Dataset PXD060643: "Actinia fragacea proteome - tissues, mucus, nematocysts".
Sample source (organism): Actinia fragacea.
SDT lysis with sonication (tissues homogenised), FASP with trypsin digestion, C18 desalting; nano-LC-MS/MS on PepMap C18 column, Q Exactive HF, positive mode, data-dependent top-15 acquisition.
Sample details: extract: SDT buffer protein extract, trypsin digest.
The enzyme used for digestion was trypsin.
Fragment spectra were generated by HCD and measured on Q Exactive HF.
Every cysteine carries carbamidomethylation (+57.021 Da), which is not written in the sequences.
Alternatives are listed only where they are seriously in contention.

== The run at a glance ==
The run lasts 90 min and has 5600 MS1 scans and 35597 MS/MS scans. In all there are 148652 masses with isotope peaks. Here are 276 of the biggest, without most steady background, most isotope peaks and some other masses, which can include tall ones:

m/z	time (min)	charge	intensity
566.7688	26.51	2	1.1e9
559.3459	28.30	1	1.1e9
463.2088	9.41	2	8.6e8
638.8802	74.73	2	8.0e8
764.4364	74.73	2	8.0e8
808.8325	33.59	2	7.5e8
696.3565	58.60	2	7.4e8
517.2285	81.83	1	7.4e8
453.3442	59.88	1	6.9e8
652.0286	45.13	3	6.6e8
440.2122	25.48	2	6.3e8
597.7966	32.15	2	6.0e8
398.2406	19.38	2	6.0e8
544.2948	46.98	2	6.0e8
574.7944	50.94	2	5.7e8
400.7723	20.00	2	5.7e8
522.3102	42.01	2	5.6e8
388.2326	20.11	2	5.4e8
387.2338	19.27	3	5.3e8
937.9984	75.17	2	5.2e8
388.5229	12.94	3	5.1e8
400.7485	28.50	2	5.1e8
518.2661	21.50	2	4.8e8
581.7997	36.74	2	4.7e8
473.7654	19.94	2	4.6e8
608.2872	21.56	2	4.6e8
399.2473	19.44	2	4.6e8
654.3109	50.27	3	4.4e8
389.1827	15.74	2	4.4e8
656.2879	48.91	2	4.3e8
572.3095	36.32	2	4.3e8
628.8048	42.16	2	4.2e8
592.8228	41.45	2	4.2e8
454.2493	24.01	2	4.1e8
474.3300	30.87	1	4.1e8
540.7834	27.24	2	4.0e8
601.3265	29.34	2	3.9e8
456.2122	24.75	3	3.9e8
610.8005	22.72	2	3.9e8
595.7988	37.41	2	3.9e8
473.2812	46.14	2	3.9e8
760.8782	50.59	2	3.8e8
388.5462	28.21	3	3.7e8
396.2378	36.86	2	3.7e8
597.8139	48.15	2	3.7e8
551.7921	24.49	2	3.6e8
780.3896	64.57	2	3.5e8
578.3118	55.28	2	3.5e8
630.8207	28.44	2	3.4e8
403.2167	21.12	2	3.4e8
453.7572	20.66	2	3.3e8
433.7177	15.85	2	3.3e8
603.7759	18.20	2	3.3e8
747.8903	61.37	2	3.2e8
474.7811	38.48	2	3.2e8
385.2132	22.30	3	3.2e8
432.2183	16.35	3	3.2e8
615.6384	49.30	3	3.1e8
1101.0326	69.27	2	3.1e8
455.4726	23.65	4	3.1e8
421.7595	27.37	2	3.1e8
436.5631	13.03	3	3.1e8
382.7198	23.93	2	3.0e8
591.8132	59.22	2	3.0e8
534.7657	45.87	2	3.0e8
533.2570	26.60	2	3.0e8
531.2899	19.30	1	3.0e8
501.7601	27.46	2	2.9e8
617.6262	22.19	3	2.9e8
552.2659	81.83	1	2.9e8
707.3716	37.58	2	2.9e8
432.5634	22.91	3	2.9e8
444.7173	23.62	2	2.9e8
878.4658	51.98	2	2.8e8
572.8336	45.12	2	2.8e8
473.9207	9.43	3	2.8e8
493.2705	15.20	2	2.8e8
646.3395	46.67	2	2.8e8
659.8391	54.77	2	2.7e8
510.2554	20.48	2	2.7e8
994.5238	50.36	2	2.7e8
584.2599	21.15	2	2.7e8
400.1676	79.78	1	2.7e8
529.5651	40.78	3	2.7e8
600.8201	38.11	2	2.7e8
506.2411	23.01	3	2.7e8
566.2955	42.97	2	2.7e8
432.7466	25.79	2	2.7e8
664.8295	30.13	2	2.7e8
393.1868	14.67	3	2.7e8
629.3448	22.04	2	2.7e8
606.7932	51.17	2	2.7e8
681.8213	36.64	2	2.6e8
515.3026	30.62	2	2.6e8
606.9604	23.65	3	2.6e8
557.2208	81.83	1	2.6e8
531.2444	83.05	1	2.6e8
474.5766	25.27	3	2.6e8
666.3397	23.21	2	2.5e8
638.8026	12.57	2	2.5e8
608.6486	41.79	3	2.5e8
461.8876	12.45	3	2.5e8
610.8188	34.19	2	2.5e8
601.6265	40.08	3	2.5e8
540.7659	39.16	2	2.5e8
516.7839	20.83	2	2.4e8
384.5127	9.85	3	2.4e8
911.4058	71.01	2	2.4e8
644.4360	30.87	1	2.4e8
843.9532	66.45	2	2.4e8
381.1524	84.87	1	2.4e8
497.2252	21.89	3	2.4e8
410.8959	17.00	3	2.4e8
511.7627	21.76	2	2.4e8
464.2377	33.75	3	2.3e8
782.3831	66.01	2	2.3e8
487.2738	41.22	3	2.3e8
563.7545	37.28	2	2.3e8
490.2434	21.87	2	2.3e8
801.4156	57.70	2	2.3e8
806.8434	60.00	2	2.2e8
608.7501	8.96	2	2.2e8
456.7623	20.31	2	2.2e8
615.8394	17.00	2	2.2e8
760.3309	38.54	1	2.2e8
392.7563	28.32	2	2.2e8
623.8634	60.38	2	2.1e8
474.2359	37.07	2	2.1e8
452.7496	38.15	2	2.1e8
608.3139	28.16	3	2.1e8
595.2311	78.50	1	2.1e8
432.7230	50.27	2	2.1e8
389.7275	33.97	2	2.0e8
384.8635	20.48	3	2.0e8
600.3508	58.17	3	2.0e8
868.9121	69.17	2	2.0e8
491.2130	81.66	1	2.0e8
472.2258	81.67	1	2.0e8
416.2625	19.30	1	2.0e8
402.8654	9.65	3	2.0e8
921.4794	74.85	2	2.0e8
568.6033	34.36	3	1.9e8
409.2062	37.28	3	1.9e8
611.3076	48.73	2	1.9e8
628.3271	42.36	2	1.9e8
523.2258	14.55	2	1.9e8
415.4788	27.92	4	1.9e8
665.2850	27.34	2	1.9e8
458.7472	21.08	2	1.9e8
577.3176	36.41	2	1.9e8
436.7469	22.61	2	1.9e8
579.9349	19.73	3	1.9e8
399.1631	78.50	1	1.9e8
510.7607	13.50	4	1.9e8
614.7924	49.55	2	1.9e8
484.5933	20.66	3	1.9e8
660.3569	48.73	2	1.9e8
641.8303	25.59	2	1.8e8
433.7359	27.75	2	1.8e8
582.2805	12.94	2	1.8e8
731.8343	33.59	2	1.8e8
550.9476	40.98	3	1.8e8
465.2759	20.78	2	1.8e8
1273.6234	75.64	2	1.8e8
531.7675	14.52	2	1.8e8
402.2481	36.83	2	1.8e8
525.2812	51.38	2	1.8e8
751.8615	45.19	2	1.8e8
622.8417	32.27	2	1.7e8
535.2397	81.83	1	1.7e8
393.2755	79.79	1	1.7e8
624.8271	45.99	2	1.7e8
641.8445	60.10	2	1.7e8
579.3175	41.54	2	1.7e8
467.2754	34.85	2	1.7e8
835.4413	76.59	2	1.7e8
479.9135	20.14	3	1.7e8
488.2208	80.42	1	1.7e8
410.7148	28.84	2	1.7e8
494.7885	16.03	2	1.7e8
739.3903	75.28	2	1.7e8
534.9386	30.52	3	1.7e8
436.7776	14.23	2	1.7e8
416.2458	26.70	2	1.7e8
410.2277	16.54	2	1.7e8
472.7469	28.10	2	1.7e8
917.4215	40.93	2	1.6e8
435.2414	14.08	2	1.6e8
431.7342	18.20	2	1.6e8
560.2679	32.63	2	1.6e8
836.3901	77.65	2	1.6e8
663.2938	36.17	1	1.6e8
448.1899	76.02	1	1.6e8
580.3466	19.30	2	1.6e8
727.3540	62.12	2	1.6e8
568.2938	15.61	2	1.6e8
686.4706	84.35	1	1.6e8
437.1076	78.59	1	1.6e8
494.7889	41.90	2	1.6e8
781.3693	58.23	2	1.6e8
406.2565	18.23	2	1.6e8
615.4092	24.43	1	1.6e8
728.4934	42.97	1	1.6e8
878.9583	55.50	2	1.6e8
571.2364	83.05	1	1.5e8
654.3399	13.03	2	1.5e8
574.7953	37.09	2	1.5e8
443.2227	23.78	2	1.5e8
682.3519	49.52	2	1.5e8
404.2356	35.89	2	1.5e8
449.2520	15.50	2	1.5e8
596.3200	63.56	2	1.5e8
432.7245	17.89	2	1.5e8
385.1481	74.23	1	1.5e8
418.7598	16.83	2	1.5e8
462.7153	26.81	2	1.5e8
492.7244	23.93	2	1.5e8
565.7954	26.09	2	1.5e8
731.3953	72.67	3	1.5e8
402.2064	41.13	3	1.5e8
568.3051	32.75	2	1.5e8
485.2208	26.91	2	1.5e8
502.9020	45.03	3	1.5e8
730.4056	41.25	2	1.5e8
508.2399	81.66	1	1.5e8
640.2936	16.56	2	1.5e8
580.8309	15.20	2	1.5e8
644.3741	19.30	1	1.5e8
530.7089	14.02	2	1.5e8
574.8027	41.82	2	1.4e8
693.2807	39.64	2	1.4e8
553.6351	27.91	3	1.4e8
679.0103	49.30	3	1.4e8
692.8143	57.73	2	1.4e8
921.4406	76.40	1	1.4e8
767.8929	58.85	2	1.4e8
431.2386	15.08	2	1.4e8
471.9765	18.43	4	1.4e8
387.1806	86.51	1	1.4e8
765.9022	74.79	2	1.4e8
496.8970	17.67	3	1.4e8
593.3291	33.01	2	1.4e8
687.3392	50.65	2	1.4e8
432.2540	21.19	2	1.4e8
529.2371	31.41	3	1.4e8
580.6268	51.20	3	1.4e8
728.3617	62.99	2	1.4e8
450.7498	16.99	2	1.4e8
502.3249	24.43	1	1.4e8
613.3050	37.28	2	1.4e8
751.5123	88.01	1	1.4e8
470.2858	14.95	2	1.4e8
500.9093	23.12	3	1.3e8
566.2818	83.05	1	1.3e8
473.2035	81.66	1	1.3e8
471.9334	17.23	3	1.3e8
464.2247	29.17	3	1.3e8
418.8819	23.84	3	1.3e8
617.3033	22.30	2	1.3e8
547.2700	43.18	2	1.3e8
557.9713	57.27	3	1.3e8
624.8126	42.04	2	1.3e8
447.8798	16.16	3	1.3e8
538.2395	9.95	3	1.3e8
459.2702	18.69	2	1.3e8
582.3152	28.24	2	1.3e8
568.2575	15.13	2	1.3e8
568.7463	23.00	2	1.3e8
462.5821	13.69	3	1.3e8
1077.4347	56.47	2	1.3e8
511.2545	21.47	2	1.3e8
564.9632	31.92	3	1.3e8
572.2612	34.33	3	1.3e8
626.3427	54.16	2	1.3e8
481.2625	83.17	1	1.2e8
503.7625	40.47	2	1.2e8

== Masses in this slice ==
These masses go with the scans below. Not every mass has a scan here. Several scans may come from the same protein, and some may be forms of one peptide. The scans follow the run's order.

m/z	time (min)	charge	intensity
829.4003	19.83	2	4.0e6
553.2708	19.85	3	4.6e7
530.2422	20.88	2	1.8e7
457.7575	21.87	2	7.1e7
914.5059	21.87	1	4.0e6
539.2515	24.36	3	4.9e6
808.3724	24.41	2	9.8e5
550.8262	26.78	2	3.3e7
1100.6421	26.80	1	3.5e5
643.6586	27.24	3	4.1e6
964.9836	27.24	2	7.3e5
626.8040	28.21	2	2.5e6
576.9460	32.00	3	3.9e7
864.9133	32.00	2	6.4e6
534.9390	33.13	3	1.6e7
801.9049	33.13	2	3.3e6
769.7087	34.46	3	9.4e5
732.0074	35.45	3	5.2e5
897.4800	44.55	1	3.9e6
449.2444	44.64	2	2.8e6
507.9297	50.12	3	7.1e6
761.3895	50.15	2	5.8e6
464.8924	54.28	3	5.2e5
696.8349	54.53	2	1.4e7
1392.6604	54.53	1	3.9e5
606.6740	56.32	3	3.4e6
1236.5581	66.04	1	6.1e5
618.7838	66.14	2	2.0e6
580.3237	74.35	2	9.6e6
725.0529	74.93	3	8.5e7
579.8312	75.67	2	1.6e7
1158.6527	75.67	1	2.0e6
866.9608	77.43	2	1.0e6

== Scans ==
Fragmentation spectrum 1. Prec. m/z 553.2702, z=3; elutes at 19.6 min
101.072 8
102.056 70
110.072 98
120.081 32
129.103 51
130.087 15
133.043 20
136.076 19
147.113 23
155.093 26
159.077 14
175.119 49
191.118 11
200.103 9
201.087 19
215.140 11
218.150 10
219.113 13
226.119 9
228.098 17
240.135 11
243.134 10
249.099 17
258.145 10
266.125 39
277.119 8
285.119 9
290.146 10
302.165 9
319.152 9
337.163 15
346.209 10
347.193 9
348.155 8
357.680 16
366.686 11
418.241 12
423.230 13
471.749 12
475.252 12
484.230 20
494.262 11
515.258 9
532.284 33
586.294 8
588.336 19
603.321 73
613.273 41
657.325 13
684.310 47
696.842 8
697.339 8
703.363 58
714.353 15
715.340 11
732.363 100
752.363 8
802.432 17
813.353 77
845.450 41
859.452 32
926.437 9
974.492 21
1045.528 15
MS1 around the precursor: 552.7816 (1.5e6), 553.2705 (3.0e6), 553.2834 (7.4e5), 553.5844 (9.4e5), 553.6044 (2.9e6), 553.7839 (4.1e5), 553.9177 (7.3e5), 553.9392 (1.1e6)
Rank 1: HQAFEAEIEANKDR
Probability: 99%
Other candidates: -
Assigned peaks: imm Q at 101.072, imm E at 102.056, imm H at 110.072, imm F at 120.081, y1 at 175.119, int AF-CO at 191.118, int QA at 200.103, int EA at 201.087, int EI-CO at 215.140, int AF at 219.113, int EI at 243.134, b2-NH3 at 249.099, b2 at 266.125, int FE at 277.119, y2 at 290.146, y5 2+ at 302.165, b3-H2O at 319.152, b3 at 337.163, int AFE at 348.155, y6-H2O 2+ at 357.680, y6 2+ at 366.686, y3 at 418.241, y7 2+ at 423.230, b4 at 484.230, y4-NH3 at 515.258, y4 at 532.284, y5-NH3 at 586.294, y5 at 603.321, b5 at 613.273, b6 at 684.310, y12 2+ at 696.842, y12 2+ isotope at 697.339, y6-H2O at 714.353, y6-NH3 at 715.340, y6 at 732.363, y13-NH3 2+ at 752.363, b7 at 813.353, y7 at 845.450, b8 at 926.437, y8 at 974.492, y9 at 1045.528

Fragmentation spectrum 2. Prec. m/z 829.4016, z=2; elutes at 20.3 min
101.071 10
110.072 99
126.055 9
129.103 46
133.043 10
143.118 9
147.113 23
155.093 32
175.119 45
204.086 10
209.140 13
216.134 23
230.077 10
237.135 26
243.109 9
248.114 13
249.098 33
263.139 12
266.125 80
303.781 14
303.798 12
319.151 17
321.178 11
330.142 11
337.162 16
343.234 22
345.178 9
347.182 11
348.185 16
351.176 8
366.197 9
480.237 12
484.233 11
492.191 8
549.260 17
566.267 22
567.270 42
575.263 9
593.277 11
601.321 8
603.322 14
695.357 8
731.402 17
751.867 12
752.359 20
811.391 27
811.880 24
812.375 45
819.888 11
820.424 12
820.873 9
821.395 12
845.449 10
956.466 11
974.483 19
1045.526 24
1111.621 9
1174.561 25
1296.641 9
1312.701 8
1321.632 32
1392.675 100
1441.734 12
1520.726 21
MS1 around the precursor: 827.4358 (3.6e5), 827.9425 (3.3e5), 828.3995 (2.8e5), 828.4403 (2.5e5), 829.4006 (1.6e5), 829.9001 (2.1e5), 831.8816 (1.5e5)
Same neutral mass as scan 1, in a different charge state. Recurring here: that scan's b2, b3, b4, y1, y5, y7, y8 and y9.
Rank 1: HQAFEAEIEANKDR
Probability: 99%
Other candidates: -
Assigned peaks: imm Q at 101.071, imm H at 110.072, y1 at 175.119, b2-H2O at 248.114, b2-NH3 at 249.098, b2 at 266.125, b3-H2O at 319.151, b3 at 337.162, b4 at 484.233, y5 at 603.322, y13-H2O 2+ at 751.867, y13-NH3 2+ at 752.359, y7 at 845.449, y8-H2O at 956.466, y8 at 974.483, y9 at 1045.526, y10 at 1174.561, y11 at 1321.632, y12 at 1392.675, y13 at 1520.726

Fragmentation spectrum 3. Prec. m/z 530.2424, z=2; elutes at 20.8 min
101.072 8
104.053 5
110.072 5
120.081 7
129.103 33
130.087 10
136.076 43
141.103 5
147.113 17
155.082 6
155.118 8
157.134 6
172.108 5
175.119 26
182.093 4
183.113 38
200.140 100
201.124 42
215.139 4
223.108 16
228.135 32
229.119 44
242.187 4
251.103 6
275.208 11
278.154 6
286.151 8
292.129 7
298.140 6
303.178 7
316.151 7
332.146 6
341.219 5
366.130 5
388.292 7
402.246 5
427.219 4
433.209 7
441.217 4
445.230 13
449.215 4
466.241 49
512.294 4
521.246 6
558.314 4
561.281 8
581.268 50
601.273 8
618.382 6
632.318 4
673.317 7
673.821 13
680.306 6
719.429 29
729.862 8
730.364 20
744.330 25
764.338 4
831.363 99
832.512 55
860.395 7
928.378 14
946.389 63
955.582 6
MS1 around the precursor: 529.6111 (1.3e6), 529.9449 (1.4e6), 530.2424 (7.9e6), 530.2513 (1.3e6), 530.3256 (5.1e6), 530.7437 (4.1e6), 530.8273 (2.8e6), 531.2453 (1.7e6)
Rank 1: LDSYDYQR
Probability: 99%
Other candidates: -
Assigned peaks: imm Q at 101.072, imm Y at 136.076, y1 at 175.119, a2 at 201.124, int SY-CO at 223.108, b2 at 229.119, int SY at 251.103, y2-NH3 at 286.151, int YQ at 292.129, b3-H2O at 298.140, y2 at 303.178, b3 at 316.151, int DSY at 366.130, y3-NH3 at 449.215, y3 at 466.241, y4 at 581.268, y5 at 744.330, y6 at 831.363, y7-H2O at 928.378, y7 at 946.389

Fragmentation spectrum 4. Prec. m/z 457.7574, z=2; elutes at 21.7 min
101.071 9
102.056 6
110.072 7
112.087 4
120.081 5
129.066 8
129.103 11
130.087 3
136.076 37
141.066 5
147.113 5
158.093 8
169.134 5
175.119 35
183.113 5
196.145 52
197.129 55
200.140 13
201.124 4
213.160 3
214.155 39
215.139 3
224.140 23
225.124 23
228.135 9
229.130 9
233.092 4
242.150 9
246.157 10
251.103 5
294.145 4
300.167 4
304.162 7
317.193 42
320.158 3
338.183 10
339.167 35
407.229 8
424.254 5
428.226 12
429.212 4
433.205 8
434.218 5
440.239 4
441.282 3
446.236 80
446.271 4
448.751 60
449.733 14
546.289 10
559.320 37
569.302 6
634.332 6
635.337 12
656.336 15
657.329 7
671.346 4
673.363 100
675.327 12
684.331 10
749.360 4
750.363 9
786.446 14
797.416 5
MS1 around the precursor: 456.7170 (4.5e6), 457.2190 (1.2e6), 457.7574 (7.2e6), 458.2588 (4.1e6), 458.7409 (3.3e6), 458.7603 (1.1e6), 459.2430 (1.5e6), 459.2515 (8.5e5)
Rank 1: QLNIEAAR
Probability: 99%
Other candidates: -
Assigned peaks: a1 at 101.071, imm E at 102.056, imm R-NH3 at 112.087, y1-NH3 at 158.093, y1 at 175.119, int LN-CO at 200.140, a2 at 214.155, b2-H2O at 224.140, b2-NH3 at 225.124, int LN at 228.135, y2-NH3 at 229.130, b2 at 242.150, y2 at 246.157, y3-NH3 at 300.167, y3 at 317.193, b3-H2O at 338.183, b3-NH3 at 339.167, y4-H2O at 428.226, y4-NH3 at 429.212, y4 at 446.236, precursor-H2O 2+ at 448.751, y5 at 559.320, y6-NH3 at 656.336, y6 at 673.363, y7 at 786.446

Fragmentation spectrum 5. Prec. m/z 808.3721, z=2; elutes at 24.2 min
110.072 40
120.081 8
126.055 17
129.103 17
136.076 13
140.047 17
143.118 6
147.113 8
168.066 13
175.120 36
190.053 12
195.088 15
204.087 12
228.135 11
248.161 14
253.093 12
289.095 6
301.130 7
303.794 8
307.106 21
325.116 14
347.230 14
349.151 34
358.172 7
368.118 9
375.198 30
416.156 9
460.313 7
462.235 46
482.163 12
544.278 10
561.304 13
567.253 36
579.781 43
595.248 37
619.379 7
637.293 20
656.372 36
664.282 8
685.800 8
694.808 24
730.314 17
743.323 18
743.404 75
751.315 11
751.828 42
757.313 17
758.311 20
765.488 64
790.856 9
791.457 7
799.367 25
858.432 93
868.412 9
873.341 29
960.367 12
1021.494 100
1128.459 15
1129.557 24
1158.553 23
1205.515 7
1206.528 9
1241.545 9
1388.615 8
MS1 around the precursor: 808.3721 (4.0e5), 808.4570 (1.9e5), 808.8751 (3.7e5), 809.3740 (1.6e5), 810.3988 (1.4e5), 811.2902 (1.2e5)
Rank 1: INDDHYDSPAIAER
Probability: 99%
Other candidates: -
Assigned peaks: imm H at 110.072, imm Y at 136.076, y1 at 175.120, b2 at 228.135, int DH at 253.093, int HY at 301.130, y3-NH3 at 358.172, int DDH at 368.118, y3 at 375.198, int DHY at 416.156, int NDDH at 482.163, a5 at 567.253, y10 2+ at 579.781, b5 at 595.248, y11 2+ at 637.293, y6 at 656.372, y12-H2O 2+ at 685.800, y12 2+ at 694.808, a6 at 730.314, y13-NH3 2+ at 743.323, y7 at 743.404, y13 2+ at 751.828, b6 at 758.311, precursor-H2O 2+ at 799.367, y8 at 858.432, b7 at 873.341, b8 at 960.367, y9 at 1021.494, b10 at 1128.459, y10 at 1158.553, b11 at 1241.545, y12 at 1388.615

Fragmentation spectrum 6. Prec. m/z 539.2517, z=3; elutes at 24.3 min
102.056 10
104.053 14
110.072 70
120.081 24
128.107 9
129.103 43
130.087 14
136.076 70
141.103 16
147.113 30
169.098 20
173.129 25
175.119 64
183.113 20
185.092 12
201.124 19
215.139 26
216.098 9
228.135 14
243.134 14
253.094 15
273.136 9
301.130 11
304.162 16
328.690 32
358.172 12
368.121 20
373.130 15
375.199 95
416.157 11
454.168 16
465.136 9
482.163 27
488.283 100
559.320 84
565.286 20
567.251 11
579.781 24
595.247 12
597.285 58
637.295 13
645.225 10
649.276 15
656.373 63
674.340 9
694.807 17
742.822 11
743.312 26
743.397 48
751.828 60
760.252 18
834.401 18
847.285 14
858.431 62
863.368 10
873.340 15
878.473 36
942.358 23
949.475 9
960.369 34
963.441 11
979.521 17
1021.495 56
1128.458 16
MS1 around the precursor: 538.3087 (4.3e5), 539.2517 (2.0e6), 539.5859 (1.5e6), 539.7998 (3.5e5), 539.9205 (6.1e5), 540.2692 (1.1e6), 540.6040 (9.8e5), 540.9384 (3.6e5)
The same neutral mass as scan 5, at another charge and at about the same time. Shared peaks include that scan's y3, y6, y8, y9, y10 2+, y11 2+, y12 2+ and y13 2+.
Rank 1: INDDHYDSPAIAER
Probability: 99%
Other candidates: -
Assigned peaks: imm E at 102.056, imm H at 110.072, imm Y at 136.076, int PA-CO at 141.103, int PA at 169.098, y1 at 175.119, int SP at 185.092, b2 at 228.135, int DH at 253.094, int HY-CO at 273.136, int HY at 301.130, y2 at 304.162, y6 2+ at 328.690, y3-NH3 at 358.172, int DDH at 368.121, y3 at 375.199, int DHY at 416.157, int NDDH at 482.163, y4 at 488.283, y5 at 559.320, a5 at 567.251, y10 2+ at 579.781, b5 at 595.247, y11 2+ at 637.295, y6 at 656.373, y12 2+ at 694.807, y13-H2O 2+ at 742.822, y13-NH3 2+ at 743.312, y13 2+ at 751.828, y8 at 858.431, b7 at 873.340, b8-H2O at 942.358, b8 at 960.369, y9 at 1021.495, b10 at 1128.458

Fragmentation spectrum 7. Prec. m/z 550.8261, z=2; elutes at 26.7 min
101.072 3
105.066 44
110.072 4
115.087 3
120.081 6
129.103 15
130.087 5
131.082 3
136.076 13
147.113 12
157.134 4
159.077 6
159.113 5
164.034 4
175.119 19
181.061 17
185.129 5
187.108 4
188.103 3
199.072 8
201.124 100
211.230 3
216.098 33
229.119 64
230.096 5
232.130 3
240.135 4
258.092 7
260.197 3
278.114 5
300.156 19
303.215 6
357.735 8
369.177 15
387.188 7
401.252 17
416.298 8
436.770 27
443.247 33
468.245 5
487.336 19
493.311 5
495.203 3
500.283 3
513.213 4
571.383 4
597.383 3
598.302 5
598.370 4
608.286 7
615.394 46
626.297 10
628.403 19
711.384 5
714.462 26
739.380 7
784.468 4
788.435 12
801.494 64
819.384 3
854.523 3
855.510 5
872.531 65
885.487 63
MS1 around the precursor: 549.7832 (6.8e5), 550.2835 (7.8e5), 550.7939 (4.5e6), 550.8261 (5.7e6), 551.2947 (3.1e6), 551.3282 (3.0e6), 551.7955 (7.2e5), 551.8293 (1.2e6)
Rank 1: DLASVQALKR
Probability: 99%
Other candidates: -
Assigned peaks: imm Q at 101.072, int AS-CO at 131.082, int LA-CO at 157.134, int AS at 159.077, int SV-CO at 159.113, y1 at 175.119, int LA at 185.129, int SV at 187.108, a2 at 201.124, b2 at 229.119, b3 at 300.156, y2 at 303.215, y6 2+ at 357.735, b4-H2O at 369.177, b4 at 387.188, y7 2+ at 401.252, y3 at 416.298, y8 2+ at 436.770, b5-H2O at 468.245, y4 at 487.336, y9 2+ at 493.311, y5-NH3 at 598.370, y5 at 615.394, y6 at 714.462, y7-NH3 at 784.468, y7 at 801.494, y8-H2O at 854.523, y8-NH3 at 855.510, y8 at 872.531

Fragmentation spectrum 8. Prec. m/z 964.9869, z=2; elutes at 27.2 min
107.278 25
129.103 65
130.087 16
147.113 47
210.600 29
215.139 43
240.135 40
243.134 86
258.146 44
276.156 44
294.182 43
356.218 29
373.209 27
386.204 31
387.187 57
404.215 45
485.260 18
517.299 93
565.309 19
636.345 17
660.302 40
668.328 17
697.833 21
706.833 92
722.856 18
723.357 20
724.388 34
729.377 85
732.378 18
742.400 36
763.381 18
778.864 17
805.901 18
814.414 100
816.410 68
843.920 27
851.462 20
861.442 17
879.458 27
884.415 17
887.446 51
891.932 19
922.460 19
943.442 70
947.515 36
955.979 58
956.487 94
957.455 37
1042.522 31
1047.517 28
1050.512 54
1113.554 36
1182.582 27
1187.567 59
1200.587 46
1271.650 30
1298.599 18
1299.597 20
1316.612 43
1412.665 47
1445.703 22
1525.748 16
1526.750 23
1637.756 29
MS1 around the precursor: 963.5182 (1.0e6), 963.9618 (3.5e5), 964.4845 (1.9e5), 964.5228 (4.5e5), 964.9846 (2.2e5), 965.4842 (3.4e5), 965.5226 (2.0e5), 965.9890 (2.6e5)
Rank 1: ELLEKEHYASPDIQEK
Probability: 99%
Other candidates: -
Assigned peaks: y1-H2O at 129.103, y1-NH3 at 130.087, y1 at 147.113, a2 at 215.139, b2 at 243.134, y2-H2O at 258.146, y2 at 276.156, b3 at 356.218, y3-H2O at 386.204, y3-NH3 at 387.187, y3 at 404.215, b4 at 485.260, y4 at 517.299, b12-H2O 2+ at 697.833, b12 2+ at 706.833, y12 2+ at 722.856, y12 2+ isotope at 723.357, b6-H2O at 724.388, y6 at 729.377, b6 at 742.400, b13 2+ at 763.381, y13-NH3 2+ at 778.864, y7 at 816.410, y14 2+ at 843.920, a7 at 851.462, b7-H2O at 861.442, b7 at 879.458, y8 at 887.446, b15 2+ at 891.932, precursor-H2O 2+ at 955.979, precursor-H2O 2+ isotope at 956.487, b8 at 1042.522, y9 at 1050.512, b9 at 1113.554, b10-H2O at 1182.582, y10 at 1187.567, b10 at 1200.587, y11-H2O at 1298.599, y11-NH3 at 1299.597, y11 at 1316.612, b12 at 1412.665, b13 at 1525.748, b13 isotope at 1526.750

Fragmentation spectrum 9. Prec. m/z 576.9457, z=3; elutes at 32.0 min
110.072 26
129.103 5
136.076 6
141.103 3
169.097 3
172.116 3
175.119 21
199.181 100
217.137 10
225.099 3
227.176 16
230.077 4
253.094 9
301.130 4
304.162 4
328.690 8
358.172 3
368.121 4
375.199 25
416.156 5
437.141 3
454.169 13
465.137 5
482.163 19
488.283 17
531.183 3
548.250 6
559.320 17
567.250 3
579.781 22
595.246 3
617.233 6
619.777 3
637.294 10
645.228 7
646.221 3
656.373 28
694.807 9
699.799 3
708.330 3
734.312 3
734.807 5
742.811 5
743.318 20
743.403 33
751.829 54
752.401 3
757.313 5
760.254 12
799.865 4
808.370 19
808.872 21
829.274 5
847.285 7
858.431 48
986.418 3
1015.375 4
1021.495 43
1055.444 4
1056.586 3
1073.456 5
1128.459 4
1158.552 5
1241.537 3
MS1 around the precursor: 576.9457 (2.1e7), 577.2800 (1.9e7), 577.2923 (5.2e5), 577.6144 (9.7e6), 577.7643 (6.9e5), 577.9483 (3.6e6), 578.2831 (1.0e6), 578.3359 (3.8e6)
Compared with scan 6, this peptide measures about 113.08 Da heavier. Shared peaks include that scan's y6, y6 2+, y8, y9, y10 2+, y11 2+, y12 2+ and y13 2+. Shifted by that mass: that scan's b5 to 708.330 (b6 here), b7 to 986.418 (b8 here), b8 to 1073.456 (b9 here), b10 to 1241.537 (b11 here).
Rank 1: LINDDHYDSPAIAER
Probability: 99%
Other candidates: -
Assigned peaks: imm H at 110.072, imm Y at 136.076, int PA-CO at 141.103, int PA at 169.097, y1 at 175.119, a2 at 199.181, int DH-CO at 225.099, b2 at 227.176, int ND at 230.077, int DH at 253.094, int HY at 301.130, y2 at 304.162, y6 2+ at 328.690, y3-NH3 at 358.172, int DDH at 368.121, y3 at 375.199, int DHY at 416.156, int NDDH at 482.163, y4 at 488.283, int DDHY at 531.183, y5 at 559.320, y10 2+ at 579.781, y11 2+ at 637.294, y6 at 656.373, y12 2+ at 694.807, b6 at 708.330, y13-NH3 2+ at 743.318, y7 at 743.403, y13 2+ at 751.829, y14-NH3 2+ at 799.865, y14 2+ at 808.370, y14 2+ isotope at 808.872, y8 at 858.431, b8 at 986.418, y9 at 1021.495, b9-H2O at 1055.444, b9 at 1073.456, y10 at 1158.552, b11 at 1241.537

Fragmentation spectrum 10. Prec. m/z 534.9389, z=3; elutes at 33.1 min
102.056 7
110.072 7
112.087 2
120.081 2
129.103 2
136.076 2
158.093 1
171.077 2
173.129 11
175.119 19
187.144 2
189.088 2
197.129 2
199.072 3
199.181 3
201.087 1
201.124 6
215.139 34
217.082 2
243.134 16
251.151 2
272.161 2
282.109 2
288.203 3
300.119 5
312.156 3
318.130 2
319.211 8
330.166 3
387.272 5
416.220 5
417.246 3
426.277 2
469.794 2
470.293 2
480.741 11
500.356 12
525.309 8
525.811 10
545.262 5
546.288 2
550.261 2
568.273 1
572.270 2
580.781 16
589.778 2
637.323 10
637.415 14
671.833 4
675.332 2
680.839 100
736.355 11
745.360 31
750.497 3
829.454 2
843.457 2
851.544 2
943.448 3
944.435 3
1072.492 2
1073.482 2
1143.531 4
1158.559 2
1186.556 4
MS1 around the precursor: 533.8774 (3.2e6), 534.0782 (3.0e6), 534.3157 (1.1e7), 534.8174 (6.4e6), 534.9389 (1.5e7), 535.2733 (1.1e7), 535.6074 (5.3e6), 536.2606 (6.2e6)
Rank 1: LESLAEEREELER
Probability: 99%
Other candidates: -
Assigned peaks: imm E at 102.056, imm R-NH3 at 112.087, y1-NH3 at 158.093, int SL-CO at 173.129, y1 at 175.119, int ES-CO at 189.088, int ES-H2O at 199.072, int AE at 201.087, int SL at 201.124, a2 at 215.139, int ES at 217.082, b2 at 243.134, int SLA at 272.161, b3-H2O at 312.156, b3 at 330.166, y6 2+ at 416.220, y3 at 417.246, y7 2+ at 480.741, y8 2+ at 545.262, y4 at 546.288, y9-NH3 2+ at 572.270, y9 2+ at 580.781, y10 2+ at 637.323, y11-H2O 2+ at 671.833, y5 at 675.332, y11 2+ at 680.839, y12-H2O 2+ at 736.355, y12 2+ at 745.360, y7-NH3 at 943.448, y8-NH3 at 1072.492, y9-NH3 at 1143.531, a10 at 1158.559, b10 at 1186.556

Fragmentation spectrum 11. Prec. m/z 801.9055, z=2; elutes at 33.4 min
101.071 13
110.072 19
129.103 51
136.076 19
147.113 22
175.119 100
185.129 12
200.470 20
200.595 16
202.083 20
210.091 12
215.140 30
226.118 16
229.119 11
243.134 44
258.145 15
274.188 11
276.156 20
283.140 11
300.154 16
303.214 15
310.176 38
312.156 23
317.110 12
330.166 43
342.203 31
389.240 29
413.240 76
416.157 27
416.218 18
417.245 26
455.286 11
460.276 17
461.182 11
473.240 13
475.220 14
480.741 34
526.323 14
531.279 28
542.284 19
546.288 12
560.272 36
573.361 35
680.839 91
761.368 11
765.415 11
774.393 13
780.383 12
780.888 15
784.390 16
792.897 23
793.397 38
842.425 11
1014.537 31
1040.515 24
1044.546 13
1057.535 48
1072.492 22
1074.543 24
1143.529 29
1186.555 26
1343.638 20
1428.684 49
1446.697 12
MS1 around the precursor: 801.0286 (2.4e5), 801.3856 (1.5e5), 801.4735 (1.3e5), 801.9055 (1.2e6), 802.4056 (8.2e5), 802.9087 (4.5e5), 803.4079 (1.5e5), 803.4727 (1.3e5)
The same neutral mass as scan 10, at another charge and at about the same time. Recurring here: that scan's b3, b10, y1, y3, y4, y6 2+, y7 2+ and y11 2+.
Rank 1: LESLAEEREELER
Probability: 99%
Other candidates: -
Assigned peaks: y1 at 175.119, int LA at 185.129, a2 at 215.140, b2 at 243.134, b3-H2O at 312.156, b3 at 330.166, y6 2+ at 416.218, y3 at 417.245, y7 2+ at 480.741, y4 at 546.288, y11 2+ at 680.839, precursor-H2O 2+ at 792.897, precursor-NH3 2+ at 793.397, y8-NH3 at 1072.492, y9-NH3 at 1143.529, b10 at 1186.555, y11-NH3 at 1343.638, b12 at 1428.684

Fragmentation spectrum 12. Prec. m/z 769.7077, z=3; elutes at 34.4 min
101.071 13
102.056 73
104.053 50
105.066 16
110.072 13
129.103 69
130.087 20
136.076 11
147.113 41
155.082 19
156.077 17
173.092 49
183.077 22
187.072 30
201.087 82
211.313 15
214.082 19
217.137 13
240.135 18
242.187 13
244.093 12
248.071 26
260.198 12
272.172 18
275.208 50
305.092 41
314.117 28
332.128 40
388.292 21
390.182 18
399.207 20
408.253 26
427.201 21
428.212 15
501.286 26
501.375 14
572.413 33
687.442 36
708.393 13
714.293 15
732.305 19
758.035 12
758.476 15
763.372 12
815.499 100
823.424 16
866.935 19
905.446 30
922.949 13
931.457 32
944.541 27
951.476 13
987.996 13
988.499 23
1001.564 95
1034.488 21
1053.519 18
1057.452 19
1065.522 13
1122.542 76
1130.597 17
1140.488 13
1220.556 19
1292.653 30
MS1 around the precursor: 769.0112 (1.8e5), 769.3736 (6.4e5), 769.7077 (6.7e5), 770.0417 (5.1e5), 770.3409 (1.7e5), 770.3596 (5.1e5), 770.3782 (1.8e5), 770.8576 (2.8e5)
Rank 1: EAMIEKEEDTEGEGADALIKK with an M+1 precursor
Probability: 99%
Other candidates: -
Assigned peaks: a1 at 102.056, imm M at 104.053, y1-H2O at 129.103, y1-NH3 at 130.087, y1 at 147.113, a2 at 173.092, b2-H2O at 183.077, int EG at 187.072, b2 at 201.087, int IK at 242.187, int GEG at 244.093, y2 at 275.208, b3-H2O at 314.117, b3 at 332.128, y3 at 388.292, y8 2+ at 408.253, b4-H2O at 427.201, y10 2+ at 501.286, y4 at 501.375, y5 at 572.413, y6 at 687.442, y7 at 758.476, precursor-H2O 3+ at 763.372, y8 at 815.499, y16 2+ at 866.935, y17-NH3 2+ at 922.949, y17 2+ at 931.457, y9 at 944.541, y18 2+ at 987.996, y18 2+ isotope at 988.499, y10 at 1001.564, y19 2+ at 1053.519, b9-H2O at 1057.452, y11 at 1130.597

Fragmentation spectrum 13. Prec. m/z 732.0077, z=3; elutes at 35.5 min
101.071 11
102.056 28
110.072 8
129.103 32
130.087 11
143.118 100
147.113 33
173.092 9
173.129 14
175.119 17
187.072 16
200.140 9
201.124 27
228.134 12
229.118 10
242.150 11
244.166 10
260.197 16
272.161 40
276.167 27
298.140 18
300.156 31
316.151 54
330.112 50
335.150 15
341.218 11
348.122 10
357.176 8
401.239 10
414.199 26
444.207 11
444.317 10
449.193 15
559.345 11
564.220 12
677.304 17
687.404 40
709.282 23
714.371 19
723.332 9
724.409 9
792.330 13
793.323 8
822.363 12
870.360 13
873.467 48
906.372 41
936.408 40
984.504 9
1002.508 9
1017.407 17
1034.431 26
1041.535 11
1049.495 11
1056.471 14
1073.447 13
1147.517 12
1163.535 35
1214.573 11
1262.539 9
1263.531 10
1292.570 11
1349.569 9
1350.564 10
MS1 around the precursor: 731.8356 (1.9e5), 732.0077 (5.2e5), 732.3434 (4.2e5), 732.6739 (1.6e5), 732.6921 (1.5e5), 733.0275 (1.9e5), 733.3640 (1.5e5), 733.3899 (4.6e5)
Rank 1: EAM[Oxidation]IEKEEDTEGEGADALIK
Probability: 90%
Other candidates: -
Assigned peaks: a1 at 102.056, y1-H2O at 129.103, y1-NH3 at 130.087, y1 at 147.113, a2 at 173.092, y2 at 260.197, int DAL at 300.156, b3-H2O at 330.112, b3 at 348.122, y4 at 444.317, y5 at 559.345, y7 at 687.404, y9 at 873.467, y10-H2O at 984.504, y10 at 1002.508, b9-H2O at 1073.447

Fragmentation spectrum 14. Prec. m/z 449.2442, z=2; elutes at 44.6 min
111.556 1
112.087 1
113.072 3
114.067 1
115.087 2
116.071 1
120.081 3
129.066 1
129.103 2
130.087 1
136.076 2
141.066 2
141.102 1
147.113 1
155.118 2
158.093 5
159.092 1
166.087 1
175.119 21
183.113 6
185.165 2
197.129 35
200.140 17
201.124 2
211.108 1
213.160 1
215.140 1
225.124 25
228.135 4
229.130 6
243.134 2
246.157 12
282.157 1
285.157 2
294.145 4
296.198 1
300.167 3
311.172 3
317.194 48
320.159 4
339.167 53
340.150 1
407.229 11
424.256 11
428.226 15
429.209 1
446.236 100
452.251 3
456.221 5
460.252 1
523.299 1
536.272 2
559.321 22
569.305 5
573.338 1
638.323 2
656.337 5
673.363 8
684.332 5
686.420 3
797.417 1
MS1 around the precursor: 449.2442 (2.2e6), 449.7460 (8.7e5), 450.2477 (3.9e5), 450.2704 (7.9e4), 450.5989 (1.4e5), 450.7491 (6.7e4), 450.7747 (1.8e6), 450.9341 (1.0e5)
Relative to scan 4, this peptide measures about 17.03 Da lighter. The peaks in common include that scan's y1, y2, y3, y4, y5 and y6. Moved by the same mass: scan 4's b2 to 225.124.
Rank 1: [Gln->pyro-Glu]-QLNIEAAR
Probability: 99%
Other candidates: -
Assigned peaks: imm R-NH3 at 112.087, y1-NH3 at 158.093, y1 at 175.119, a2 at 197.129, int LN-CO at 200.140, int IE-CO at 215.140, b2 at 225.124, int LN at 228.135, y2-NH3 at 229.130, int IE at 243.134, y2 at 246.157, y3-NH3 at 300.167, a3 at 311.172, y3 at 317.194, b3 at 339.167, a4 at 424.256, y4-H2O at 428.226, y4-NH3 at 429.209, y4 at 446.236, b4 at 452.251, y5 at 559.321, y6-NH3 at 656.337, y6 at 673.363

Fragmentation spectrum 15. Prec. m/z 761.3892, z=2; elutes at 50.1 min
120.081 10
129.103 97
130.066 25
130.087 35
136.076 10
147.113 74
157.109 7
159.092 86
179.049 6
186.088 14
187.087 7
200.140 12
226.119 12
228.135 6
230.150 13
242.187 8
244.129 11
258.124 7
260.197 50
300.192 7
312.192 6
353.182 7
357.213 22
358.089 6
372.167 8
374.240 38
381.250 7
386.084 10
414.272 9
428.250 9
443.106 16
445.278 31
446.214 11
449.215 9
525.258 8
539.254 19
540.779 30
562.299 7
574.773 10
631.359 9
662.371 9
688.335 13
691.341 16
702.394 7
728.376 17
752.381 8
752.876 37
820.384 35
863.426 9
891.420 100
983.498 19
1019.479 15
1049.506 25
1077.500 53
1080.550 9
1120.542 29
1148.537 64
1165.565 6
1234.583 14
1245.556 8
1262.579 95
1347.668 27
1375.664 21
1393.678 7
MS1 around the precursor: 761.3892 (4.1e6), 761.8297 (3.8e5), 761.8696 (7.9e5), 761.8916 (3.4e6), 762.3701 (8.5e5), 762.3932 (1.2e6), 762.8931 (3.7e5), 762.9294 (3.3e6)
Rank 1: RYELEEAWANLK
Probability: 99%
Other candidates: -
Assigned peaks: y1-H2O at 129.103, y1-NH3 at 130.087, imm Y at 136.076, y1 at 147.113, imm W at 159.092, int AN at 186.088, int NL-CO at 200.140, int NL at 228.135, y2-H2O at 242.187, int AW at 258.124, y2 at 260.197, y3-NH3 at 357.213, int WAN at 372.167, y3 at 374.240, y4-NH3 at 428.250, y4 at 445.278, b7 2+ at 446.214, b3 at 449.215, b8 2+ at 539.254, b4 at 562.299, b9 2+ at 574.773, y5 at 631.359, b11 2+ at 688.335, b5 at 691.341, y6 at 702.394, precursor-H2O 2+ at 752.381, precursor-NH3 2+ at 752.876, b6 at 820.384, a7 at 863.426, b7 at 891.420, a8 at 1049.506, b8 at 1077.500, a9 at 1120.542, b9 at 1148.537, a10 at 1234.583, b10-NH3 at 1245.556, b10 at 1262.579, y11-H2O at 1347.668, b11 at 1375.664

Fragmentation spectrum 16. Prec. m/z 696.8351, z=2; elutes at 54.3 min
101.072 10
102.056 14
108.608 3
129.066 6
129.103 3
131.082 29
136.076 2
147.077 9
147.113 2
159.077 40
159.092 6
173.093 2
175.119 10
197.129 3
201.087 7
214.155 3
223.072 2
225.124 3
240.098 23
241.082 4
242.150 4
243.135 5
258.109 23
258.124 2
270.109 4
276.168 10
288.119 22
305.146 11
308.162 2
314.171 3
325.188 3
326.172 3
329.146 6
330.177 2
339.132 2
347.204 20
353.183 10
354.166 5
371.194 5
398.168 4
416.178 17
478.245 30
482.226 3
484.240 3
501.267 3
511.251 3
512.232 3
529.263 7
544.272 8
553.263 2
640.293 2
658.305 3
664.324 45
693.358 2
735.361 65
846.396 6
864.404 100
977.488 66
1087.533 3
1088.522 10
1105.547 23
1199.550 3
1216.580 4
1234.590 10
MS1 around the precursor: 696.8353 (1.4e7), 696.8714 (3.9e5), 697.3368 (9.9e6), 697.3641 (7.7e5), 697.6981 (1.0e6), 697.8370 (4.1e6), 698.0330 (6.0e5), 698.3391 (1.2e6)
Rank 1: SAEQLEAWMATR
Probability: 99%
Other candidates: -
Assigned peaks: imm Q at 101.072, imm E at 102.056, a2 at 131.082, b2 at 159.077, imm W at 159.092, int AT at 173.093, y1 at 175.119, int AE at 201.087, int QL-CO at 214.155, int LE-H2O at 225.124, int EQ-H2O at 240.098, int QL at 242.150, int LE at 243.135, int EQ at 258.109, int AW at 258.124, b3-H2O at 270.109, y2 at 276.168, b3 at 288.119, int LEA at 314.171, int AEQ at 329.146, y3-NH3 at 330.177, y3 at 347.204, int EQL-H2O at 353.183, int EQL at 371.194, b4-H2O at 398.168, b4 at 416.178, y4 at 478.245, a5 at 501.267, b5-H2O at 511.251, b5-NH3 at 512.232, b5 at 529.263, y9-H2O 2+ at 544.272, b6-H2O at 640.293, b6 at 658.305, y5 at 664.324, y6 at 735.361, y7-H2O at 846.396, y7 at 864.404, y8 at 977.488, y9-H2O at 1087.533, y9-NH3 at 1088.522, y9 at 1105.547, y10-H2O at 1216.580, y10 at 1234.590

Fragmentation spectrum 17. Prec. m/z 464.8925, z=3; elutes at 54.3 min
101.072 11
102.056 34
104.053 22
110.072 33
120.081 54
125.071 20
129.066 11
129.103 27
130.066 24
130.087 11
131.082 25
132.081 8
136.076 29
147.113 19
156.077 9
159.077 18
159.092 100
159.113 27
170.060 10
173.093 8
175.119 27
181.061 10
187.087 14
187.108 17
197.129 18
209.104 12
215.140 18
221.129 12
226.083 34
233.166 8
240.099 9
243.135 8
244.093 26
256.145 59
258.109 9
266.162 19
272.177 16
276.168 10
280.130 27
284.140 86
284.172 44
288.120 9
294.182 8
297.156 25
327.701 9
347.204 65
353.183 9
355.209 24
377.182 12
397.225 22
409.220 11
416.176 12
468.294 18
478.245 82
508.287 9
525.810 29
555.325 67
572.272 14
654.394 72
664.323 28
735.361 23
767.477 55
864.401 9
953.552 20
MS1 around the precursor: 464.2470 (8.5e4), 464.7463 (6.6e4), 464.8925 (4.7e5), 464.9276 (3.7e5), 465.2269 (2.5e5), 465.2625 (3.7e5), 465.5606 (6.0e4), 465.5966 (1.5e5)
The same neutral mass as scan 16, in a different charge state and at about the same time. Shared peaks include that scan's b4, y1, y2, y3, y4, y5, y6 and y7.
Rank 1: SAEQLEAWMATR
Probability: 99%
Other candidates: -
Assigned peaks: imm Q at 101.072, imm E at 102.056, imm M at 104.053, a2 at 131.082, b2 at 159.077, imm W at 159.092, y1 at 175.119, y2 at 276.168, b3 at 288.120, y3 at 347.204, b4 at 416.176, y4 at 478.245, y5 at 664.323, y6 at 735.361, y7 at 864.401
Probably co-isolated: ENVPWIVSLAHK, charge 3, m/z 464.93; its peaks: y1 at 147.113, b2 at 244.093, y2 at 284.172, y3 at 355.209, y4 at 468.294, y5 at 555.325, y6 at 654.394, y7 at 767.477, y8 at 953.552

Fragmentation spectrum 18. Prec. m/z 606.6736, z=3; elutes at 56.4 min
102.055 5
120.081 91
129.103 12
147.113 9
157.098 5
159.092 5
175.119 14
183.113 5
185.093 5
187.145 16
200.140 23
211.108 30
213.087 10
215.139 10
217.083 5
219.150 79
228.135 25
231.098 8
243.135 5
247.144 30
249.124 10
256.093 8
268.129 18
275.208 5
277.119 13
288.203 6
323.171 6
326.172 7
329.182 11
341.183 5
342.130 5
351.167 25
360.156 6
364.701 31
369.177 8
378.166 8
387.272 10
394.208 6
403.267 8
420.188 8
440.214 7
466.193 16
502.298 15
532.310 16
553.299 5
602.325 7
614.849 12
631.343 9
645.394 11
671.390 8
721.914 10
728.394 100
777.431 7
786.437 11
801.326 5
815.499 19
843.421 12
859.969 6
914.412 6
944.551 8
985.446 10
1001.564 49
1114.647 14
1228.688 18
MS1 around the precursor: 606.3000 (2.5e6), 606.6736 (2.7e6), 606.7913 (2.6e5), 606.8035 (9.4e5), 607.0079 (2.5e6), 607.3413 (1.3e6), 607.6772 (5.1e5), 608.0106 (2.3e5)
Rank 1: VFETINLGEGLIEQKK
Probability: 99%
Other candidates: -
Assigned peaks: imm E at 102.055, imm F at 120.081, y1-H2O at 129.103, y1 at 147.113, int TI-CO at 187.145, int IN-CO at 200.140, int ET-H2O at 213.087, int TI at 215.139, a2 at 219.150, int IN at 228.135, int ET at 231.098, int IE at 243.135, b2 at 247.144, int FE-CO at 249.124, y2 at 275.208, int FE at 277.119, int TIN at 329.182, int FET-H2O at 360.156, int FET at 378.166, y3 at 403.267, y4 at 532.310, y11 2+ at 614.849, y5 at 645.394, y12 2+ at 671.390, y13 2+ at 721.914, y14-H2O 2+ at 777.431, y14 2+ at 786.437, y7 at 815.499, y15 2+ at 859.969, y8 at 944.551, y9 at 1001.564, y10 at 1114.647, y11 at 1228.688

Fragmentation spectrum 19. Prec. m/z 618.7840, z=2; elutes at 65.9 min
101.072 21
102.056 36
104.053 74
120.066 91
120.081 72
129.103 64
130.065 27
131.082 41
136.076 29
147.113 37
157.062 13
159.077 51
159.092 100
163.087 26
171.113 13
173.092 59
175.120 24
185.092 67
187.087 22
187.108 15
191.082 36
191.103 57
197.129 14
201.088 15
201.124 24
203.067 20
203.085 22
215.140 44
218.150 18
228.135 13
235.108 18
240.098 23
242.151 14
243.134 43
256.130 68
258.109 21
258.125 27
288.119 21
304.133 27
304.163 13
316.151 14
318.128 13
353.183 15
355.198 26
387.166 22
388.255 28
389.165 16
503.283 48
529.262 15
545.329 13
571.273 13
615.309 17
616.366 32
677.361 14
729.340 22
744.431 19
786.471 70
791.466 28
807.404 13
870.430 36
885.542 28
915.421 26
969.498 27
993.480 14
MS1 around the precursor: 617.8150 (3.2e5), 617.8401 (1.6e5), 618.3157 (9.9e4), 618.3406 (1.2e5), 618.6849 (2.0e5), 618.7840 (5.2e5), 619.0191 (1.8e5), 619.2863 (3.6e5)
Relative to scan 16, this peptide measures about 156.10 Da lighter. Recurring here: that scan's b2, b3 and b5. Moved by the same mass: that scan's y2 to 120.066 (y1 here), y3 to 191.103 (y2 here).
Rank 1: SAEQLEAWMAT
Probability: 99%
Other candidates: -
Assigned peaks: imm Q at 101.072, y1-H2O at 102.056, imm M at 104.053, y1 at 120.066, a2 at 131.082, b2 at 159.077, imm W at 159.092, y2-H2O at 173.092, y2 at 191.103, b3 at 288.119, y3-H2O at 304.133, int EAW at 387.166, int AWM at 389.165, b5 at 529.262, b7 at 729.340, b8 at 915.421

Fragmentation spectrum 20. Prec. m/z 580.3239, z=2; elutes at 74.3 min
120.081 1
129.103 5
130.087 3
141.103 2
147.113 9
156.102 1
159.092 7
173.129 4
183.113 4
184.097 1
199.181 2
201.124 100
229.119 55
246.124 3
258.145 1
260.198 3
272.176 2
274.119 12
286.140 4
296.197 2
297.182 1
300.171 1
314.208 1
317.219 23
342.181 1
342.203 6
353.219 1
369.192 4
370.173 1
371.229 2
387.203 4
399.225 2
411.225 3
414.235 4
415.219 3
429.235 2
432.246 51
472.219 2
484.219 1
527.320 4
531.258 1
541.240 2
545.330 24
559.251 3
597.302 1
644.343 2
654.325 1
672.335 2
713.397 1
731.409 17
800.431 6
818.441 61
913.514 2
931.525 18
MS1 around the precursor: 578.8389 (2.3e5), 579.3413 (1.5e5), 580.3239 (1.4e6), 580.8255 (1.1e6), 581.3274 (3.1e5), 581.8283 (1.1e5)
Rank 1: DLISWIN[Deamidated]GIK
Probability: 99%
Other candidates: -
Assigned peaks: y1-H2O at 129.103, y1-NH3 at 130.087, y1 at 147.113, imm W at 159.092, a2 at 201.124, b2 at 229.119, int SW-CO at 246.124, y2 at 260.198, int WI-CO at 272.176, int SW at 274.119, int IN[Deamidated]G at 286.140, int WI at 300.171, a3 at 314.208, y3 at 317.219, b3 at 342.203, int ISW-H2O at 369.192, int ISW at 387.203, int IN[Deamidated]GI at 399.225, b4-H2O at 411.225, y4-H2O at 414.235, y4-NH3 at 415.219, b4 at 429.235, y4 at 432.246, int WIN[Deamidated]G at 472.219, y5 at 545.330, b5-H2O at 597.302, y6 at 731.409, y7-H2O at 800.431, y7 at 818.441, y8-H2O at 913.514, y8 at 931.525

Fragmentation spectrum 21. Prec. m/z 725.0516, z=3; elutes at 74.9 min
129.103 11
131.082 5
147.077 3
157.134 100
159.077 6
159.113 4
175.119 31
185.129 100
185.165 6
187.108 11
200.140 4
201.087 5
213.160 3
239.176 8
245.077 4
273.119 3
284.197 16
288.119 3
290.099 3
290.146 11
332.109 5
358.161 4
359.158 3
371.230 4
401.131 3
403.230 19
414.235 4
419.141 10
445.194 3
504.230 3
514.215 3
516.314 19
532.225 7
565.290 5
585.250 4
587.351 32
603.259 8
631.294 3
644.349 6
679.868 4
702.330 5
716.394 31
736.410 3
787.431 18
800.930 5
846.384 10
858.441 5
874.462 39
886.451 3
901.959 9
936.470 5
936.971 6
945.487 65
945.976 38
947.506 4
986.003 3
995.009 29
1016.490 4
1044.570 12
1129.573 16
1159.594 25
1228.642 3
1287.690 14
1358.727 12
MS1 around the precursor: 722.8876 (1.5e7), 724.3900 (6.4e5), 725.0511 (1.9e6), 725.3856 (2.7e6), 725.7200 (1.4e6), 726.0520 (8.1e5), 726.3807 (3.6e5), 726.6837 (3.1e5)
Rank 1: ALVSSDELAKDVASAEALIDR
Probability: 99%
Other candidates: -
Assigned peaks: int AS-CO at 131.082, a2 at 157.134, int AS at 159.077, int VS-CO at 159.113, y1 at 175.119, b2 at 185.129, int LV-CO at 185.165, int VS at 187.108, int AK at 200.140, int AE at 201.087, int LV at 213.160, int DE at 245.077, y2-NH3 at 273.119, b3 at 284.197, int SAE at 288.119, int SSD at 290.099, y2 at 290.146, int SDE at 332.109, int DEL at 358.161, int ASAE at 359.158, b4 at 371.230, y3 at 403.230, int AKDV at 414.235, int SSDE at 419.141, int SDEL at 445.194, y4 at 516.314, b11 2+ at 565.290, y5 at 587.351, y12 2+ at 644.349, y13 2+ at 679.868, b7 at 702.330, y6 at 716.394, y14 2+ at 736.410, y7 at 787.431, y15 2+ at 800.930, y16 2+ at 858.441, y8 at 874.462, b9 at 886.451, y17 2+ at 901.959, y18-H2O 2+ at 936.470, y18-NH3 2+ at 936.971, y19-H2O 2+ at 986.003, y19 2+ at 995.009, y10 at 1044.570, b11 at 1129.573, y11 at 1159.594, b12 at 1228.642, y12 at 1287.690, y13 at 1358.727

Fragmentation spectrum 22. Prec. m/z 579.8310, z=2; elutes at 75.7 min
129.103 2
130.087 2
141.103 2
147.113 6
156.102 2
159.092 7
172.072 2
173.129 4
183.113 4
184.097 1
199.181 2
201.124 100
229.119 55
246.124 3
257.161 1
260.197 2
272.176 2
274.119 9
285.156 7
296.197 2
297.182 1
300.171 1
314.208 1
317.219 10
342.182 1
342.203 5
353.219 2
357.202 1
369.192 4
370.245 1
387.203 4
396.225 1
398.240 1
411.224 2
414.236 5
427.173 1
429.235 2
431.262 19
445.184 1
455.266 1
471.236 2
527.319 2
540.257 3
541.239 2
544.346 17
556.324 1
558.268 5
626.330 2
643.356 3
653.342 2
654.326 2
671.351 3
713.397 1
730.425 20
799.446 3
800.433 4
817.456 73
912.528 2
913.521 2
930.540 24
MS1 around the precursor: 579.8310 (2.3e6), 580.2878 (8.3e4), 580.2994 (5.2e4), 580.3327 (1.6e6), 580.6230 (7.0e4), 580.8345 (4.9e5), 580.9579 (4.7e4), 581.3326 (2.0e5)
Relative to scan 20, the neutral mass is about 0.99 Da lighter. The peaks in common include scan 20's b2, b3, b4, y1, y2 and y3. Moved by the same mass: scan 20's y4 to 431.262, y5 to 544.346, y6 to 730.425, y7 to 817.456, y8 to 930.540.
Rank 1: DLISWINGIK
Probability: 99%
Other candidates: -
Assigned peaks: y1-H2O at 129.103, y1-NH3 at 130.087, y1 at 147.113, imm W at 159.092, int NG at 172.072, a2 at 201.124, b2 at 229.119, int SW-CO at 246.124, y2 at 260.197, int WI-CO at 272.176, int SW at 274.119, int ING at 285.156, int WI at 300.171, a3 at 314.208, y3 at 317.219, b3 at 342.203, y6-NH3 2+ at 357.202, int ISW-H2O at 369.192, int ISW at 387.203, int INGI at 398.240, b4-H2O at 411.224, y4-NH3 at 414.236, b4 at 429.235, y4 at 431.262, int WING at 471.236, y5-NH3 at 527.319, y5 at 544.346, y6-NH3 at 713.397, y6 at 730.425, y7-H2O at 799.446, y7-NH3 at 800.433, y7 at 817.456, y8-H2O at 912.528, y8-NH3 at 913.521, y8 at 930.540

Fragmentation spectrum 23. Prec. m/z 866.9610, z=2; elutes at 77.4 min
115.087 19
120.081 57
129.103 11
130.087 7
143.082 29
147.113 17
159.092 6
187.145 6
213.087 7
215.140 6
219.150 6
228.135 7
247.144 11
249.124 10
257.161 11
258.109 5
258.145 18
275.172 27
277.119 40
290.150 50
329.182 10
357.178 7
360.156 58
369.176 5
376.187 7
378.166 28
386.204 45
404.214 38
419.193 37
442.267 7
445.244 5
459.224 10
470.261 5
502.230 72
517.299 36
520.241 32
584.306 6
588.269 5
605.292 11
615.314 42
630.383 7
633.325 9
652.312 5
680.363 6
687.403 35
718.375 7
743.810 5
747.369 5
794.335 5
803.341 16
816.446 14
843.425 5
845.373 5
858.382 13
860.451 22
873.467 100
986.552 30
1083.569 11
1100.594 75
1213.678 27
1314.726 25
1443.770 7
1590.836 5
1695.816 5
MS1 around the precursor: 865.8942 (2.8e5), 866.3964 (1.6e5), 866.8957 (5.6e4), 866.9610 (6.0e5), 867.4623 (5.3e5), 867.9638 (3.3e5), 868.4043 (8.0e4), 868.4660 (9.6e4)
Rank 1: [Carbamyl]-VFETINLGEGLIEQK
Probability: 90%
Other candidates: -
Assigned peaks: a1 at 115.087, imm F at 120.081, y1-H2O at 129.103, y1-NH3 at 130.087, b1 at 143.082, y1 at 147.113, int TI-CO at 187.145, int TI at 215.140, int IN at 228.135, int FE-CO at 249.124, y2-H2O at 257.161, int EQ at 258.109, y2-NH3 at 258.145, y2 at 275.172, int FE at 277.119, b2 at 290.150, int TIN at 329.182, int LGEG at 357.178, int FET-H2O at 360.156, int FET at 378.166, y3-H2O at 386.204, y3 at 404.214, b3 at 419.193, int TINL at 442.267, b4-H2O at 502.230, y4 at 517.299, b4 at 520.241, b5-H2O at 615.314, y5 at 630.383, b5 at 633.325, y6 at 687.403, b6 at 747.369, y7 at 816.446, b7-NH3 at 843.425, b7 at 860.451, y8 at 873.467, y9 at 986.552, y10-NH3 at 1083.569, y10 at 1100.594, y11 at 1213.678, y12 at 1314.726, y13 at 1443.770, y14 at 1590.836

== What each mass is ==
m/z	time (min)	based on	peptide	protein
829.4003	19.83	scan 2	HQAFEAEIEANKDR	Spectrin alpha chain, non-erythrocytic 1-like (A0A6P8J9G7)
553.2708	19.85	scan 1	HQAFEAEIEANKDR	Spectrin alpha chain, non-erythrocytic 1-like (A0A6P8J9G7)
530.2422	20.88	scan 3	LDSYDYQR	Spectrin alpha chain, non-erythrocytic 1-like (A0A6P8J9G7)
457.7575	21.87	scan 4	QLNIEAAR	Spectrin alpha chain, non-erythrocytic 1-like (A0A6P8J9G7)
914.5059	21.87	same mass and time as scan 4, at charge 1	QLNIEAAR	Spectrin alpha chain, non-erythrocytic 1-like (A0A6P8J9G7)
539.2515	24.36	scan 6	INDDHYDSPAIAER	Spectrin alpha chain, non-erythrocytic 1-like (A0A6P8J9G7)
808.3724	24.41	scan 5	INDDHYDSPAIAER	Spectrin alpha chain, non-erythrocytic 1-like (A0A6P8J9G7)
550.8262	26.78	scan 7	DLASVQALKR	Spectrin alpha chain, non-erythrocytic 1-like (A0A6P8J9G7)
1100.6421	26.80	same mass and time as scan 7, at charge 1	DLASVQALKR	Spectrin alpha chain, non-erythrocytic 1-like (A0A6P8J9G7)
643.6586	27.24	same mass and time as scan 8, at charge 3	ELLEKEHYASPDIQEK	Spectrin alpha chain, non-erythrocytic 1-like (A0A6P8J9G7)
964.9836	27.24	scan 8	ELLEKEHYASPDIQEK	Spectrin alpha chain, non-erythrocytic 1-like (A0A6P8J9G7)
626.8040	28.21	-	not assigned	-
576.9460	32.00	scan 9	LINDDHYDSPAIAER	Spectrin alpha chain, non-erythrocytic 1-like (A0A6P8J9G7)
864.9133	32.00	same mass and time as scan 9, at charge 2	LINDDHYDSPAIAER	Spectrin alpha chain, non-erythrocytic 1-like (A0A6P8J9G7)
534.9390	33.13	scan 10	LESLAEEREELER	Spectrin alpha chain, non-erythrocytic 1-like (A0A6P8J9G7)
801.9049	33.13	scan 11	LESLAEEREELER	Spectrin alpha chain, non-erythrocytic 1-like (A0A6P8J9G7)
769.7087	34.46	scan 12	EAMIEKEEDTEGEGADALIKK with an M+1 precursor	Spectrin alpha chain, non-erythrocytic 1-like (A0A6P8J9G7)
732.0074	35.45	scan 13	EAM[Oxidation]IEKEEDTEGEGADALIK	Spectrin alpha chain, non-erythrocytic 1-like (A0A6P8J9G7)
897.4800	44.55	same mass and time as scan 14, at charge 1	[Gln->pyro-Glu]-QLNIEAAR	Spectrin alpha chain, non-erythrocytic 1-like (A0A6P8J9G7)
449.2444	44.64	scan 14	[Gln->pyro-Glu]-QLNIEAAR	Spectrin alpha chain, non-erythrocytic 1-like (A0A6P8J9G7)
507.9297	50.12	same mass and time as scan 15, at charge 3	RYELEEAWANLK	Spectrin alpha chain, non-erythrocytic 1-like (A0A6P8J9G7)
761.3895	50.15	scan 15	RYELEEAWANLK	Spectrin alpha chain, non-erythrocytic 1-like (A0A6P8J9G7)
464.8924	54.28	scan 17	SAEQLEAWMATR	Spectrin alpha chain, non-erythrocytic 1-like (A0A6P8J9G7)
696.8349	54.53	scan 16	SAEQLEAWMATR	Spectrin alpha chain, non-erythrocytic 1-like (A0A6P8J9G7)
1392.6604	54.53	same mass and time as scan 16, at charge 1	SAEQLEAWMATR	Spectrin alpha chain, non-erythrocytic 1-like (A0A6P8J9G7)
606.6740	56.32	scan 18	VFETINLGEGLIEQKK	Spectrin alpha chain, non-erythrocytic 1-like (A0A6P8J9G7)
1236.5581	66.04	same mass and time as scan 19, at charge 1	SAEQLEAWMAT	Spectrin alpha chain, non-erythrocytic 1-like (A0A6P8J9G7)
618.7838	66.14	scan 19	SAEQLEAWMAT	Spectrin alpha chain, non-erythrocytic 1-like (A0A6P8J9G7)
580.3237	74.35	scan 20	DLISWIN[Deamidated]GIK	Spectrin alpha chain, non-erythrocytic 1-like (A0A6P8J9G7)
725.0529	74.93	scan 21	ALVSSDELAKDVASAEALIDR	Spectrin alpha chain, non-erythrocytic 1-like (A0A6P8J9G7)
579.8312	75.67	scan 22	DLISWINGIK	Spectrin alpha chain, non-erythrocytic 1-like (A0A6P8J9G7)
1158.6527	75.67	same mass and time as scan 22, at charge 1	DLISWINGIK	Spectrin alpha chain, non-erythrocytic 1-like (A0A6P8J9G7)
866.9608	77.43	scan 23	[Carbamyl]-VFETINLGEGLIEQK	Spectrin alpha chain, non-erythrocytic 1-like (A0A6P8J9G7)

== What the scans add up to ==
- Scans 1, 2, 3, 4, 5, 6, 7, 8, 9, 10, 11, 12, 13, 14, 15, 16, 17, 18, 19, 20, 21, 22 and 23: 17 peptides of Spectrin alpha chain, non-erythrocytic 1-like (LOC116308157, A0A6P8J9G7, Actinia tenebrosa). These scans cover residues 1211-1220, 1238-1245, 1261-1272, 1283-1290, 1297-1327, 1351-1379, 1400-1432, 1457-1471 and 1538-1567 of its 2414 residues.